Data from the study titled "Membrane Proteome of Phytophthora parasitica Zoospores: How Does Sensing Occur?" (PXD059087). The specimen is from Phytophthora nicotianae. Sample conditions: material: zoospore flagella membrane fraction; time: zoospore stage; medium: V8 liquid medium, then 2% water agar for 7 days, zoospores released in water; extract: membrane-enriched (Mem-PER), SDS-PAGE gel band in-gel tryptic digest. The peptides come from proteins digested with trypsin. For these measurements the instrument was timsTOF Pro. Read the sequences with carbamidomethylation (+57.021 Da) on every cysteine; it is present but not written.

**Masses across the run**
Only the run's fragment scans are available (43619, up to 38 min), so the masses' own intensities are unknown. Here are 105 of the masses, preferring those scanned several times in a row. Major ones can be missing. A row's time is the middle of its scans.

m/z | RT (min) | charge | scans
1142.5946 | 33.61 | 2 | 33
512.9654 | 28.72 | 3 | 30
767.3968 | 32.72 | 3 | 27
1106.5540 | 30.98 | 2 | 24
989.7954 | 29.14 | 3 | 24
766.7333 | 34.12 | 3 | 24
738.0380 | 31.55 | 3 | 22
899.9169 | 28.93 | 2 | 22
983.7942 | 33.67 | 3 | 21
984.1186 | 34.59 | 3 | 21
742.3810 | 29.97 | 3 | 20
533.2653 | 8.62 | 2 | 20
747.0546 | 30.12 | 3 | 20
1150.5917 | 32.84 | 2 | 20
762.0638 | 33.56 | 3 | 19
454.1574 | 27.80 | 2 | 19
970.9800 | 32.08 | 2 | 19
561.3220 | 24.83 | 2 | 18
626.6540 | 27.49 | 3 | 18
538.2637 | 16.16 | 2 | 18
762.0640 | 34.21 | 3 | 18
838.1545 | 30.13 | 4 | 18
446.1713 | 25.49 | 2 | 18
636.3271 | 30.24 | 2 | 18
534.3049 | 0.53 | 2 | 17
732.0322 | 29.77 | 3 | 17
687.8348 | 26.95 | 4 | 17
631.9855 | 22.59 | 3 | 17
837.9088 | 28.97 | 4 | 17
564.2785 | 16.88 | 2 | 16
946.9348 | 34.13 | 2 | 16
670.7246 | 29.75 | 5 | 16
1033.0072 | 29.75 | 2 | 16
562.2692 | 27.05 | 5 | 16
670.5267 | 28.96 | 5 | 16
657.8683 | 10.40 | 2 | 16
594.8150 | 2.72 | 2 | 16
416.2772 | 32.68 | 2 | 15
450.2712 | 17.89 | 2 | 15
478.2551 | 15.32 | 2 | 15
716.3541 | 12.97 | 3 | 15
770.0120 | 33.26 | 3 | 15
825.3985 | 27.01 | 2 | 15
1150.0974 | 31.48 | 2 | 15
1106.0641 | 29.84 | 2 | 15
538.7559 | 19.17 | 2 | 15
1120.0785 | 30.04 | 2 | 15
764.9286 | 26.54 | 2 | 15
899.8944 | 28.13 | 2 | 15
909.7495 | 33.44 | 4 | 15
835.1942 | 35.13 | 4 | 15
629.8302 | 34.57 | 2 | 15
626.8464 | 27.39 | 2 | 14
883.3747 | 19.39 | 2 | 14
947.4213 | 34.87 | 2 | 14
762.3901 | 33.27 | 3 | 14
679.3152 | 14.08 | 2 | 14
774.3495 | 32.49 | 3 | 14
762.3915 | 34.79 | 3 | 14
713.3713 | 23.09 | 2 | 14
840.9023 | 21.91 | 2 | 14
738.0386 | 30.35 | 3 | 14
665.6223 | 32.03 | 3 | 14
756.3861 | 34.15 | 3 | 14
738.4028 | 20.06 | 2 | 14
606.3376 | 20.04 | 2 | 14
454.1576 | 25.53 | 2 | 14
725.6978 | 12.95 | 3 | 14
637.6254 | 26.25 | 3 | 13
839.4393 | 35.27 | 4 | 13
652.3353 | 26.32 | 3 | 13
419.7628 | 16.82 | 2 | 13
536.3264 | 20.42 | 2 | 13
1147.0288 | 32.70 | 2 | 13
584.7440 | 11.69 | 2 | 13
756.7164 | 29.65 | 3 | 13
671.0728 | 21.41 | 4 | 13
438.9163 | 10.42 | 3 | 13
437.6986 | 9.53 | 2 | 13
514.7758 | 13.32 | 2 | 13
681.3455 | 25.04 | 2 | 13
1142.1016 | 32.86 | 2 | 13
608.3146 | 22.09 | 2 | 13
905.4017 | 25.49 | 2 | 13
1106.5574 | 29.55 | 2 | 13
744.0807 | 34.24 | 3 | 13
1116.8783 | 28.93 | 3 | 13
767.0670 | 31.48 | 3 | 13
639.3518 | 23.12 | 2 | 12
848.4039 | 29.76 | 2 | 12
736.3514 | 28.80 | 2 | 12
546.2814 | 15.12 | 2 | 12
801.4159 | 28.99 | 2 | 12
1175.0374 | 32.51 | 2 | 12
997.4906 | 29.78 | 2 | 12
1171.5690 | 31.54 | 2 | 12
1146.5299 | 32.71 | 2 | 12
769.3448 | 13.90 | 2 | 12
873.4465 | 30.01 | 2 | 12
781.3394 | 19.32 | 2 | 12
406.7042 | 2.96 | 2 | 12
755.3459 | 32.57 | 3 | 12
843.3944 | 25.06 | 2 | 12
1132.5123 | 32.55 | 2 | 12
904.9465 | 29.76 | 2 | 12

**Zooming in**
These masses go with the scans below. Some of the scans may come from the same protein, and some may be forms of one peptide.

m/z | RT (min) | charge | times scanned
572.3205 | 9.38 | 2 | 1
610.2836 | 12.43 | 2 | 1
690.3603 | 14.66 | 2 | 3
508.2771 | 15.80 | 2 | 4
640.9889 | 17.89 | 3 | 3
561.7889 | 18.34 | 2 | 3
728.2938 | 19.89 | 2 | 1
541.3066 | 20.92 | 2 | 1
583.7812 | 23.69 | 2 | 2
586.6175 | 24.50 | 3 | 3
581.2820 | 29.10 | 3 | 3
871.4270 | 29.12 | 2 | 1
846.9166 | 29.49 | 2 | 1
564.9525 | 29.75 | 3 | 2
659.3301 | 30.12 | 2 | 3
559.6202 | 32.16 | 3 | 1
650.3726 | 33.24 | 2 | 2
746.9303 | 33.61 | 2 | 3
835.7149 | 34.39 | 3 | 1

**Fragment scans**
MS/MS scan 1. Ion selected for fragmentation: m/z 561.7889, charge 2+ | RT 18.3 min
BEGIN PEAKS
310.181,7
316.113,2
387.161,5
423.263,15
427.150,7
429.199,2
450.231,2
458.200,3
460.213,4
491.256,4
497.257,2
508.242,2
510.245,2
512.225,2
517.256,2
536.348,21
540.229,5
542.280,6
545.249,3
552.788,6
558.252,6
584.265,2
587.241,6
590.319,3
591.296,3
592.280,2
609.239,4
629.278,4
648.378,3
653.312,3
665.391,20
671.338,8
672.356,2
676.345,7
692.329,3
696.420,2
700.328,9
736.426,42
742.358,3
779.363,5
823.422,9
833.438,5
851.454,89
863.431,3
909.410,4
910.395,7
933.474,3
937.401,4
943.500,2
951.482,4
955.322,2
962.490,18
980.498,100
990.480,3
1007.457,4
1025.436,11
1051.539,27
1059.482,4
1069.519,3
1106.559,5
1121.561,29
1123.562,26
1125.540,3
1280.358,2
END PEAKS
Best match: AAEDAELIYK (99%)
Peak identities:
980.498 y8
851.454 y7
736.426 y6
1051.539 y9
536.348 y4
665.391 y5
962.490 y8-18
423.263 y3
700.328 b7
310.181 y2
552.788 p-18^2
587.241 b6
833.438 y7-18
387.161 b4
458.200 b5
429.199 int(DAEL)

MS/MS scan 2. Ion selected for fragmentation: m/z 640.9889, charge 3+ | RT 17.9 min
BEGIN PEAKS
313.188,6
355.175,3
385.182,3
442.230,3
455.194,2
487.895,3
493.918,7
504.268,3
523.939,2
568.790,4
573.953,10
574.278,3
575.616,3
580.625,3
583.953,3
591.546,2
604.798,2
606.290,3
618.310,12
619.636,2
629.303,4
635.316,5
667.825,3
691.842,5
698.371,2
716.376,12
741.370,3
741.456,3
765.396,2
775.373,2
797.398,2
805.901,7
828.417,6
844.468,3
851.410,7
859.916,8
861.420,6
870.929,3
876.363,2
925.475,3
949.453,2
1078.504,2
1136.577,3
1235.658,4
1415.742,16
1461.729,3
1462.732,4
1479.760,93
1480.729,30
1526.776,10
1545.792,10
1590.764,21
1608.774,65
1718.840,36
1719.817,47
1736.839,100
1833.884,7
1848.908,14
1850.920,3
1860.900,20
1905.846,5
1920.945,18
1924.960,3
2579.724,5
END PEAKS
Best match: ALQEPM[Oxidation]VEYKPSFHTK (99%)
Peak identities:
1736.839 y14
1608.774 y13
1719.817 y14-17
1718.840 y14-18
1590.764 y13-18
1920.945 p
1415.742 y12-64
716.376 y6
859.916 y14-18^2
313.188 b3
635.316 p-17^3
691.842 y11^2
568.790 y9^2
1235.658 y10
1462.732 y12-18 iso1
442.230 b4
844.468 y7
504.268 y8^2
925.475 y15^2
1461.729 y12-18
1136.577 y9
698.371 y6-18

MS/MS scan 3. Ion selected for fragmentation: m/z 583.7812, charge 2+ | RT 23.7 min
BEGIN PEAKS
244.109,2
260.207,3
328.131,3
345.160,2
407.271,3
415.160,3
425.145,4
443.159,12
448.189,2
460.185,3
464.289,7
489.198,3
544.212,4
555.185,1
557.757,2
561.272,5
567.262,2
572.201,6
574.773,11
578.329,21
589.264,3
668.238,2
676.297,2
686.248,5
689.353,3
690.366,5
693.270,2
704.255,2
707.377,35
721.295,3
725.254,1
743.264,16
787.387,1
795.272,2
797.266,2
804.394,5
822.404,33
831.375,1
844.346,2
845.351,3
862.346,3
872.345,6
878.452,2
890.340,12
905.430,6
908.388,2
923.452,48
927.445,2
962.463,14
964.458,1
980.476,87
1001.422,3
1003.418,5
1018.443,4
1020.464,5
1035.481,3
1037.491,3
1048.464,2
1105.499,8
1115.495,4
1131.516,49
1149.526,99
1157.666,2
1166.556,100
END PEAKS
Best match: WGTDENGFIK (99%)
Peak identities:
1166.556 p
980.476 y9
923.452 y8
707.377 y6
822.404 y7
578.329 y5
743.264 b7-17
962.463 y9-18
890.340 b8-17
574.773 p-18^2
464.289 y4
686.248 b6-17
804.394 y7-18
1003.418 b9-17
460.185 b4
407.271 y3
244.109 b2
345.160 b3

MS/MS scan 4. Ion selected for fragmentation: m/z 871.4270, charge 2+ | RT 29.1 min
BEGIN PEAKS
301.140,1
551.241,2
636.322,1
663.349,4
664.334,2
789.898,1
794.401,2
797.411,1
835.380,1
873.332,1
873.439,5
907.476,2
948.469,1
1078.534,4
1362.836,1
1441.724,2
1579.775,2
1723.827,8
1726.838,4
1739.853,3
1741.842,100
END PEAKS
Best match: YHSYLGNIMPVYER (90%)
Peak identities:
1741.842 p
1078.534 y9
663.349 y5
794.401 y6
1441.724 y12
907.476 y7
948.469 b8
835.380 b7
789.898 y13^2

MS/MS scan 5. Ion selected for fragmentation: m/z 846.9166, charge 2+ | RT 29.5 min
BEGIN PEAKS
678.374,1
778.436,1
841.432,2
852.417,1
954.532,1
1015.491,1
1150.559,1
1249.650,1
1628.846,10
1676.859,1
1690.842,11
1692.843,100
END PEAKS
Best match: GAGTSDHLLYSVLM[Oxidation]GR (60%)
Peak identities:
1692.843 p
841.432 y7
1015.491 b10
852.417 b9

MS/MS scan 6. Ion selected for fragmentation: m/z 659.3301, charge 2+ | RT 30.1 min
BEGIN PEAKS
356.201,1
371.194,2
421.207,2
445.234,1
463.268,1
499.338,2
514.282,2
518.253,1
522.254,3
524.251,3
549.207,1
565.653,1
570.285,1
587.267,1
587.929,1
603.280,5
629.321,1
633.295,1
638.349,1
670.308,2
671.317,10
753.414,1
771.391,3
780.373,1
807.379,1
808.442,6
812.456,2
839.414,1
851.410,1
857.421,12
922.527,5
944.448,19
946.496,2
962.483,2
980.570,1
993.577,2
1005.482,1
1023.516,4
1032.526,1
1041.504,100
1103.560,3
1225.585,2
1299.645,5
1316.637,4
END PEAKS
Best match: LYPSSVFDAYR (99%)
Peak identities:
1041.504 y9
944.448 y8
857.421 y7
671.317 y5
524.251 y4
371.194 int(PSSV)
421.207 int(SSVF)
629.321 b6-18
633.295 int(PSSVFD)
839.414 y7-18
356.201 b3-18

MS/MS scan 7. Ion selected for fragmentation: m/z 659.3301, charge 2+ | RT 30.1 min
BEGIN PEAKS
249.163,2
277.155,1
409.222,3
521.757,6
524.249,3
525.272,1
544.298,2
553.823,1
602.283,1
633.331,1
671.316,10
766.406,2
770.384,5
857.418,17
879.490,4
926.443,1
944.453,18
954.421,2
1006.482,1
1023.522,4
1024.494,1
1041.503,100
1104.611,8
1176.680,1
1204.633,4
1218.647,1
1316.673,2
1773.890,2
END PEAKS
The same precursor as scan 6 and at about the same time. The peaks in common include that scan's y4, y5, y7, y8 and y9.
Best match: LYPSSVFDAYR (99%)
Peak identities:
1041.503 y9
944.453 y8
857.418 y7
671.316 y5
770.384 y6
409.222 y3
524.249 y4
249.163 a2
926.443 y8-18
277.155 b2

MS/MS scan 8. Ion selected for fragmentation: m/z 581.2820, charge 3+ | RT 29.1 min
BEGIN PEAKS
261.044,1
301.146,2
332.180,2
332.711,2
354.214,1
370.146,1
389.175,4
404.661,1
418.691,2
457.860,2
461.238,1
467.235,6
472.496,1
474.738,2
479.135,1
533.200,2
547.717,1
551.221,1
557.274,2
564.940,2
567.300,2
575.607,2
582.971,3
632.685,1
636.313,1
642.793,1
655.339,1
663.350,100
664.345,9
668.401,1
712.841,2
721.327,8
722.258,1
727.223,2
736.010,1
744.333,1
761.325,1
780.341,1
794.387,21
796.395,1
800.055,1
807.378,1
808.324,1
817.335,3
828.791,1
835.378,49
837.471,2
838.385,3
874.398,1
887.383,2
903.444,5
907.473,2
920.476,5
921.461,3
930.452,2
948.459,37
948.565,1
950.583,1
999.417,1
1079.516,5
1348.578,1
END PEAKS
The same neutral mass as scan 4, at another charge and at about the same time. The peaks in common include that scan's b7, b8, y5, y6 and y7.
Best match: YHSYLGNIMPVYER (90%)
Peak identities:
663.350 y5
835.378 b7
948.459 b8
794.387 y6
721.327 b6
1079.516 b9
907.473 y7
332.180 y5^2
575.607 p-17^3
712.841 y12-17^2
930.452 b8-18
474.738 b8^2
807.378 a7
551.221 b4
370.146 b3-18

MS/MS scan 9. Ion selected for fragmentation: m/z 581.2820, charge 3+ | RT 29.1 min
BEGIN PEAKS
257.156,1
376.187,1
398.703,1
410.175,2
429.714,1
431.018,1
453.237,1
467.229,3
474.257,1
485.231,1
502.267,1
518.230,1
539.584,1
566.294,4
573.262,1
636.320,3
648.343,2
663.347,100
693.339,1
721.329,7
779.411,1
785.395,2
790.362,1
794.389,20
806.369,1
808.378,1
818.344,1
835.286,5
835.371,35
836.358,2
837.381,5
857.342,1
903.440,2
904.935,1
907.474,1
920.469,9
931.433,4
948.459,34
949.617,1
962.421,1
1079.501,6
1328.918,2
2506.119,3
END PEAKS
The same precursor as scan 8 and at about the same time. The peaks in common include scan 8's b6, b7, b8, b9, y5, y6 and y7.
Best match: YHSYLGNIMPVYER (90%)
Peak identities:
663.347 y5
835.371 b7
948.459 b8
794.389 y6
920.469 a8
721.329 b6
1079.501 b9
931.433 b8-17
566.294 y4
467.229 y3
693.339 a6
818.344 b7-17
907.474 y7

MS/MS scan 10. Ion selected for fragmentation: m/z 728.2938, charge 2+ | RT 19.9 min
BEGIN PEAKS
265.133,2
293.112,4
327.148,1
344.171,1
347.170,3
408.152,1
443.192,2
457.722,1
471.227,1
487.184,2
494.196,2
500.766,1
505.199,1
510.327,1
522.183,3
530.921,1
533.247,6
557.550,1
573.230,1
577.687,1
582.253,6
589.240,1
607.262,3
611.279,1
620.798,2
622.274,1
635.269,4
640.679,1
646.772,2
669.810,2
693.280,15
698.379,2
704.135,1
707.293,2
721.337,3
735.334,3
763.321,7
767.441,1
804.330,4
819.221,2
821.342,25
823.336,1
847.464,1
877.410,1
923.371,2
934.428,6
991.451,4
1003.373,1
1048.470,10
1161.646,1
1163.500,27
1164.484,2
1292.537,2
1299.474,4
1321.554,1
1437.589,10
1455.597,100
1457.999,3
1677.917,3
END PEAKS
Best match: YEDGGIQCWGDR (90%)
Peak identities:
1455.597 p
1163.500 y10
821.342 y6
693.280 y5
1048.470 y9
763.321 b7
533.247 y4
582.253 y10^2
934.428 y7
635.269 b6
293.112 b2
991.451 y8
347.170 y3
735.334 a7
522.183 b5
1292.537 y11
923.371 b8
646.772 y11^2

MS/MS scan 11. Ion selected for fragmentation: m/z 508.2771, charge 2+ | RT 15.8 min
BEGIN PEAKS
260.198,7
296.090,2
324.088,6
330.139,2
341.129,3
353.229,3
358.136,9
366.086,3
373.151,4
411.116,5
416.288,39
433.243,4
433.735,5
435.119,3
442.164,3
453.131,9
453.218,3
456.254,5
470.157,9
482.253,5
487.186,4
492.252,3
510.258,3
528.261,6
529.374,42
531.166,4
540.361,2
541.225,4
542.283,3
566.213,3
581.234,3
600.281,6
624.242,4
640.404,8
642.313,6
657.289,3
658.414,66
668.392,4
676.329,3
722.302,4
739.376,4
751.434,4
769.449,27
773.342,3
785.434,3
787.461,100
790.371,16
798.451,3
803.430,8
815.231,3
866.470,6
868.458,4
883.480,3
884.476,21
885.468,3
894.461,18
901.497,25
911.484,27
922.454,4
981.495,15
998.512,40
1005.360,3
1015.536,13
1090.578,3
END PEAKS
Best match: NNEEIGVLK (99%)
Peak identities:
787.461 y7
658.414 y6
529.374 y5
416.288 y4
769.449 y7-18
901.497 y8
884.476 y8-17
358.136 b3
470.157 b4-17
640.404 y6-18
260.198 y2
487.186 b4
883.480 y8-18
657.289 b6
330.139 a3

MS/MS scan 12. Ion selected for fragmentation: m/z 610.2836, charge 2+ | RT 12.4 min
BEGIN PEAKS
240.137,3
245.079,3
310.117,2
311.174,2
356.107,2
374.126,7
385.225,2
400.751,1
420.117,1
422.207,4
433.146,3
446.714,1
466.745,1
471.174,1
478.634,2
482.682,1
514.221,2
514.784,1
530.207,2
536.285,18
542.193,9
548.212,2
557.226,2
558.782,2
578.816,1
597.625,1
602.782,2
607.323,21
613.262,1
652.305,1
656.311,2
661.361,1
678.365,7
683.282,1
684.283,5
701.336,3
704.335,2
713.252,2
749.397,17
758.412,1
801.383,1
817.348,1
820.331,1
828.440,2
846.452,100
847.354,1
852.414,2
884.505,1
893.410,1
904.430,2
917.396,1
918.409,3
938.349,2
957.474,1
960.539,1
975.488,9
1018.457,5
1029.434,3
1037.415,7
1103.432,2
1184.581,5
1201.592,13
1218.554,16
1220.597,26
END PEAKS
Best match: DEEPAAAPYTR (99%)
Peak identities:
846.452 y8
607.323 y5
536.285 y4
749.397 y7
975.488 y9
678.365 y6
374.126 b3
684.283 b7
422.207 y3-17
245.079 b2
240.137 int(PAA)
828.440 y8-18
311.174 int(PAAA)
356.107 b3-18
471.174 b4
957.474 y9-18

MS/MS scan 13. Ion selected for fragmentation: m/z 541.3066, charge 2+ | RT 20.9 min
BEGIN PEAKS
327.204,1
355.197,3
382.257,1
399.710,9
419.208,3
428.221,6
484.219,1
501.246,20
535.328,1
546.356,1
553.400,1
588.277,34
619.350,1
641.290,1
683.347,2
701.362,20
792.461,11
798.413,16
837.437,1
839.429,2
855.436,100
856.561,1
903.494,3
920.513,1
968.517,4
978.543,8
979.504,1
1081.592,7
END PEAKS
Best match: LIGPLSPNDR (99%)
Peak identities:
855.436 y8
588.277 y5
501.246 y4
701.362 y6
798.413 y7
792.461 b8
399.710 y7^2
428.221 y8^2
968.517 y9
355.197 int(GPLS)
683.347 y6-18
484.219 y4-17

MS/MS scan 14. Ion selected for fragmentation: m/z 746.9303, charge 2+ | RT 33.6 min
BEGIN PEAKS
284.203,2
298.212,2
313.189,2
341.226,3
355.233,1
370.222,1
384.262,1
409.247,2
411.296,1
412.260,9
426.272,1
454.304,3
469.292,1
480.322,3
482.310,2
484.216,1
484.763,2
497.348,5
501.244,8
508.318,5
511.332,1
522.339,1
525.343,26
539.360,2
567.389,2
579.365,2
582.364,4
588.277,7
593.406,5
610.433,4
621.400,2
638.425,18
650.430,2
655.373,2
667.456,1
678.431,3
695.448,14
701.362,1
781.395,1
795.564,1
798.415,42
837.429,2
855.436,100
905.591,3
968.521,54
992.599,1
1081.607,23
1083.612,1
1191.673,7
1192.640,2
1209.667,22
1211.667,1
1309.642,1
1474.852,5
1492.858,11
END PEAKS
Relative to scan 13, this peptide measures about 411.25 Da heavier. Recurring here: scan 13's y4, y5, y6, y7, y8 and y9.
Best match: ALVQLIGPLSPNDR (99%)
Peak identities:
855.436 y8
968.521 y9
798.415 y7
525.343 b5
1081.607 y10
1209.667 y11
638.425 b6
695.448 b7
1492.858 p
412.260 b4
501.244 y4
588.277 y5
497.348 a5
508.318 b5-17
610.433 a6
905.591 b9
454.304 int(LVQL)
621.400 b6-17
1192.640 y11-17
837.429 y8-18
484.763 y9^2
667.456 a7
701.362 y6
355.233 int(QLI)
384.262 a4
484.216 y4-17
781.395 y7-17

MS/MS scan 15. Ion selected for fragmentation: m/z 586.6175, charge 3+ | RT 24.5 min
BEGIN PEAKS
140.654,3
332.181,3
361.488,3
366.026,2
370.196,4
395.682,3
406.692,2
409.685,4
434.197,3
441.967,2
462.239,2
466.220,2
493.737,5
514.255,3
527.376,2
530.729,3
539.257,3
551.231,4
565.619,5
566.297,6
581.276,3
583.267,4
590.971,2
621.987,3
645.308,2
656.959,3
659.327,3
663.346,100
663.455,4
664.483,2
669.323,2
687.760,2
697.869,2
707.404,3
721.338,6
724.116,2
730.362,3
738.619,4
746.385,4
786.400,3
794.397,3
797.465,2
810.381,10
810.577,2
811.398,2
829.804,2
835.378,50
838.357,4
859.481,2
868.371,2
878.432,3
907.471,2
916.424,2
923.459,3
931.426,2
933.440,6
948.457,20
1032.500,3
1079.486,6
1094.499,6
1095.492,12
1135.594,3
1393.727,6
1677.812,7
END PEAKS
Compared with scan 4, the neutral mass is about 15.99 Da heavier. Shared peaks include scan 4's b7, b8 and y5. Shifted by that mass: scan 4's y6 to 810.381, y7 to 923.459.
Best match: YHSYLGNIM[Oxidation]PVYER (90%)
Peak identities:
663.346 y5
835.378 b7
948.457 b8
1095.492 b9
810.381 y6
566.297 y4
721.338 b6
1393.727 y12-64
746.385 y6-64
551.231 b4
409.685 b7-17^2
539.257 y9-17^2
332.181 y5^2
923.459 y7
931.426 b8-17
462.239 y7^2
466.220 b8-17^2

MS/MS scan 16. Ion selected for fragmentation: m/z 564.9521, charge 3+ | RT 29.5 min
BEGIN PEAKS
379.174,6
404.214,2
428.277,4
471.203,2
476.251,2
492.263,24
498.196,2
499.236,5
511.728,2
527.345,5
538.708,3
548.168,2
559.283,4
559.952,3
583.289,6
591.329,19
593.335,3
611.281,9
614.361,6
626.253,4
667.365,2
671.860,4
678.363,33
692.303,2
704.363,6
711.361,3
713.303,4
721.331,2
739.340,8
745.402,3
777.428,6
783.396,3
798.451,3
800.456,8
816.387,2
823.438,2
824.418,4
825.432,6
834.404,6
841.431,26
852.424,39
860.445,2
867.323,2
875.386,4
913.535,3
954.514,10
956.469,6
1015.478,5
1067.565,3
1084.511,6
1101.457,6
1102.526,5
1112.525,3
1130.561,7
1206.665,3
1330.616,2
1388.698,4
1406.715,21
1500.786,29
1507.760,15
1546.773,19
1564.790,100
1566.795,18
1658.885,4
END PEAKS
Best match: GAGTSDHLLYSVLM[Oxidation]GR (99%)
Peak identities:
1564.790 y14
852.424 b9
678.363 y6
1500.786 y14-64
841.431 y7
492.263 y4
1406.715 y12
591.329 y5
1546.773 y14-18
1507.760 y13
954.514 y8
739.340 b8
834.404 b9-18
614.361 y6-64
1084.511 b11-18
777.428 y7-64
379.174 y3
499.236 b10-18^2
1102.526 b11
1015.478 b10
559.283 p-17^3
626.253 b7
1388.698 y12-18
721.331 b8-18

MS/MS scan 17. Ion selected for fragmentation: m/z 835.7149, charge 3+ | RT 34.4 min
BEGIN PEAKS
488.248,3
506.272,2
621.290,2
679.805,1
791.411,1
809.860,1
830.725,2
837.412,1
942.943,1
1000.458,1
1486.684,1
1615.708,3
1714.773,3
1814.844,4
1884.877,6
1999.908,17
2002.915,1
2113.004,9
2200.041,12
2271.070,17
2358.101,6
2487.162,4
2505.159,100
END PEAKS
Best match: FSASIDAVVEQIHAACDGVGTDDK (90%)
Peak identities:
2505.159 p
2271.070 y22
1999.908 y19
2200.041 y21
2113.004 y20
2358.101 y23
1884.877 y18
1814.844 b17
1615.708 y15
1714.773 y16
488.248 b5-18
621.290 b6
1000.458 y19^2
942.943 y18^2
679.805 y13^2

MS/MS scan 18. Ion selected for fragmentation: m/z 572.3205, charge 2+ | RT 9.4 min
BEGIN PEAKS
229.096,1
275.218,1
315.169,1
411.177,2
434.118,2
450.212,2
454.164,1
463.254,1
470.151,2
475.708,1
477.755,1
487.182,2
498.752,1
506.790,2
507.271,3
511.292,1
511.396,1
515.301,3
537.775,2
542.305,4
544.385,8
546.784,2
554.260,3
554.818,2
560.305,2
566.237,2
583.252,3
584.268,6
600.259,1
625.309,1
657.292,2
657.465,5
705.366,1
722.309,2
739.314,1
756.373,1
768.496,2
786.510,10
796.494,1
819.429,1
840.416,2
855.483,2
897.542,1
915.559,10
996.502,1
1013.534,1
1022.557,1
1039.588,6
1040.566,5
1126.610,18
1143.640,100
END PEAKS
Against scan 11, this peptide measures about 128.09 Da heavier. Recurring here: scan 11's b4 and b6. Moved by the same mass: that scan's y4 to 544.385 (y5 here), y5 to 657.465 (y6 here), y6 to 786.510 (y7 here), y7 to 915.559 (y8 here).
Best match: NNEEIGVLKK (99%)
Peak identities:
1143.640 p
915.559 y8
786.510 y7
544.385 y5
657.465 y6
515.301 y9^2
487.182 b4
657.292 b6
470.151 b4-17
768.496 y7-18
506.790 y9-17^2
600.259 b5
897.542 y8-18
229.096 b2
739.314 b7-17

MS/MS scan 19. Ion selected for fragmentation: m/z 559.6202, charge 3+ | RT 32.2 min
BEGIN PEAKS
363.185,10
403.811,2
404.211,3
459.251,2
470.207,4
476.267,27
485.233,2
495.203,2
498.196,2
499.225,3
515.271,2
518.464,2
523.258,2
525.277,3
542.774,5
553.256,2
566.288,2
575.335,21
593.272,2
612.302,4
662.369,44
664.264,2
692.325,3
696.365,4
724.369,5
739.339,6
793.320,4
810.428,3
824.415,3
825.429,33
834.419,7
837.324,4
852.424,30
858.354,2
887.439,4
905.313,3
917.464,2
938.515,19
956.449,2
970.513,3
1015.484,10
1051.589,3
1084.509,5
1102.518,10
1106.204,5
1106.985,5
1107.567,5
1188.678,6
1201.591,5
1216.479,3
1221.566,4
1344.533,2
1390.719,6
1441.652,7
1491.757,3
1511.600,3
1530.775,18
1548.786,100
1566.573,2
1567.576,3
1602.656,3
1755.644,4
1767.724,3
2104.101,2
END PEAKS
Against scan 16, the neutral mass is about 16.00 Da lighter. The peaks in common include scan 16's b8, b9, b10 and b11. Shifted by that mass: that scan's y3 to 363.185, y4 to 476.267, y5 to 575.335, y6 to 662.369, y7 to 825.429.
Best match: GAGTSDHLLYSVLMGR (99%)
Peak identities:
1548.786 y14
662.369 y6
825.429 y7
852.424 b9
476.267 y4
575.335 y5
938.515 y8
1530.775 y14-18
1102.518 b11
1015.484 b10
363.185 y3
834.419 b9-18
1390.719 y12
739.339 b8
1084.509 b11-18
1201.591 b12
810.428 y15^2
1051.589 y9
1491.757 y13
404.211 y7-18^2

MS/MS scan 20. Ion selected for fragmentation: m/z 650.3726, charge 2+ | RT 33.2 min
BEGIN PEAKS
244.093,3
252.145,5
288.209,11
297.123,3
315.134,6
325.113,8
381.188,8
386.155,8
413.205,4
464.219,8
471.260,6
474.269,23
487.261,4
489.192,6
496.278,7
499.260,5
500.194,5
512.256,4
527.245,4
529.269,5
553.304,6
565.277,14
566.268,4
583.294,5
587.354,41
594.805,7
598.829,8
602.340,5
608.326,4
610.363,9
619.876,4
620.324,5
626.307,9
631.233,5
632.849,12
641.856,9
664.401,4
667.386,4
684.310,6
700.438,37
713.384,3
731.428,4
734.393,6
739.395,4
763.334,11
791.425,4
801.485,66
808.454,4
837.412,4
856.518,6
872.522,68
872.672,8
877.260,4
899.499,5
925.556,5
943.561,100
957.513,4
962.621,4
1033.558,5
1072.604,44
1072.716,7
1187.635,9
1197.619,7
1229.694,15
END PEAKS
Best match: LNEAATLLADIR (99%)
Peak identities:
943.561 y9
872.522 y8
801.485 y7
1072.604 y10
587.354 y5
700.438 y6
474.269 y4
641.856 p-17^2
315.134 int(NEA)
925.556 y9-18
808.454 b8-18
297.123 int(NEA-18)
713.384 b7
244.093 int(NE)

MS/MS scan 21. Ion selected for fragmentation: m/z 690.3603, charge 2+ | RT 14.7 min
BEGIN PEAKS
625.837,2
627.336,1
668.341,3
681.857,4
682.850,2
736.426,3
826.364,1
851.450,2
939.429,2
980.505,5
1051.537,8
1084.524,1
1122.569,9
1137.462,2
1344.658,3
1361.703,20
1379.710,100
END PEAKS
Compared with scan 1, this peptide measures about 257.14 Da heavier. The peaks in common include scan 1's y6, y7, y8 and y9.
Best match: EKAAEDAELIYK (99%)
Peak identities:
1379.710 p
1122.569 y10
1051.537 y9
980.505 y8
736.426 y6
625.837 y11^2
851.450 y7
826.364 b8-18

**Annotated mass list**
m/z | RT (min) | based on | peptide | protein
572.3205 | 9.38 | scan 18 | NNEEIGVLKK | Annexin (Annexin) Family (A0A0W8CHU2)
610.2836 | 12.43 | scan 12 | DEEPAAAPYTR | Potassium voltage-gated channel subfamily S member 3 (A0A0W8CWU1)
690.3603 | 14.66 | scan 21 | EKAAEDAELIYK | Annexin (Annexin) Family (A0A0W8CHU2)
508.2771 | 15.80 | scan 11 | NNEEIGVLK | Annexin (Annexin) Family (A0A0W8CHU2)
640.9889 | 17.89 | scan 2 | ALQEPM[Oxidation]VEYKPSFHTK | Annexin (Annexin) Family (A0A0W8CHU2)
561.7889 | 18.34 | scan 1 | AAEDAELIYK | Annexin (Annexin) Family (A0A0W8CHU2)
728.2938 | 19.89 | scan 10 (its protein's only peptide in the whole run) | YEDGGIQCWGDR | non-specific serine/threonine protein kinase (W2K5X0) (rests on one peptide)
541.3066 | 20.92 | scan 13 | LIGPLSPNDR | Annexin (Annexin) Family (A0A0W8CHU2)
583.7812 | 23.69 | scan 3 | WGTDENGFIK | Annexin (Annexin) Family (A0A0W8CHU2)
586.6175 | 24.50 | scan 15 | YHSYLGNIM[Oxidation]PVYER | Annexin (Annexin) Family (A0A0W8CHU2)
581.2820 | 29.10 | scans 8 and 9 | YHSYLGNIMPVYER | Annexin (Annexin) Family (A0A0W8CHU2)
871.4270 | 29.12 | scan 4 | YHSYLGNIMPVYER | Annexin (Annexin) Family (A0A0W8CHU2)
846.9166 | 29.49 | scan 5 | GAGTSDHLLYSVLM[Oxidation]GR (uncertain) | Annexin (Annexin) Family (A0A0W8CHU2), if the peptide is right
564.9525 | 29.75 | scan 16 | GAGTSDHLLYSVLM[Oxidation]GR | Annexin (Annexin) Family (A0A0W8CHU2)
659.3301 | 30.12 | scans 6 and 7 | LYPSSVFDAYR | Annexin (Annexin) Family (A0A0W8CHU2)
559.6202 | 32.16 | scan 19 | GAGTSDHLLYSVLMGR | Annexin (Annexin) Family (A0A0W8CHU2)
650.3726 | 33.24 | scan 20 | LNEAATLLADIR | Potassium voltage-gated channel subfamily S member 3 (A0A0W8CWU1)
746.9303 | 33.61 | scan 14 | ALVQLIGPLSPNDR | Annexin (Annexin) Family (A0A0W8CHU2)
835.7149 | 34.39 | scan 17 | FSASIDAVVEQIHAACDGVGTDDK | Annexin (Annexin) Family (A0A0W8CHU2)

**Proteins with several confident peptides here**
- Scans 1, 2, 3, 4, 6, 7, 8, 9, 11, 13, 14, 15, 16, 17, 18, 19 and 21: 12 peptides of Annexin (Annexin) Family (AM587_10009656, A0A0W8CHU2). These scans cover residues 4-14, 20-57, 109-134, 163-190, 196-205 and 285-298 of its 692 residues. Scan 5 may belong here too.
- Scans 12 and 20: 2 peptides of Potassium voltage-gated channel subfamily S member 3 (AM587_10009789, A0A0W8CWU1). These scans cover residues 1030-1040 and 1082-1093 of its 1219 residues.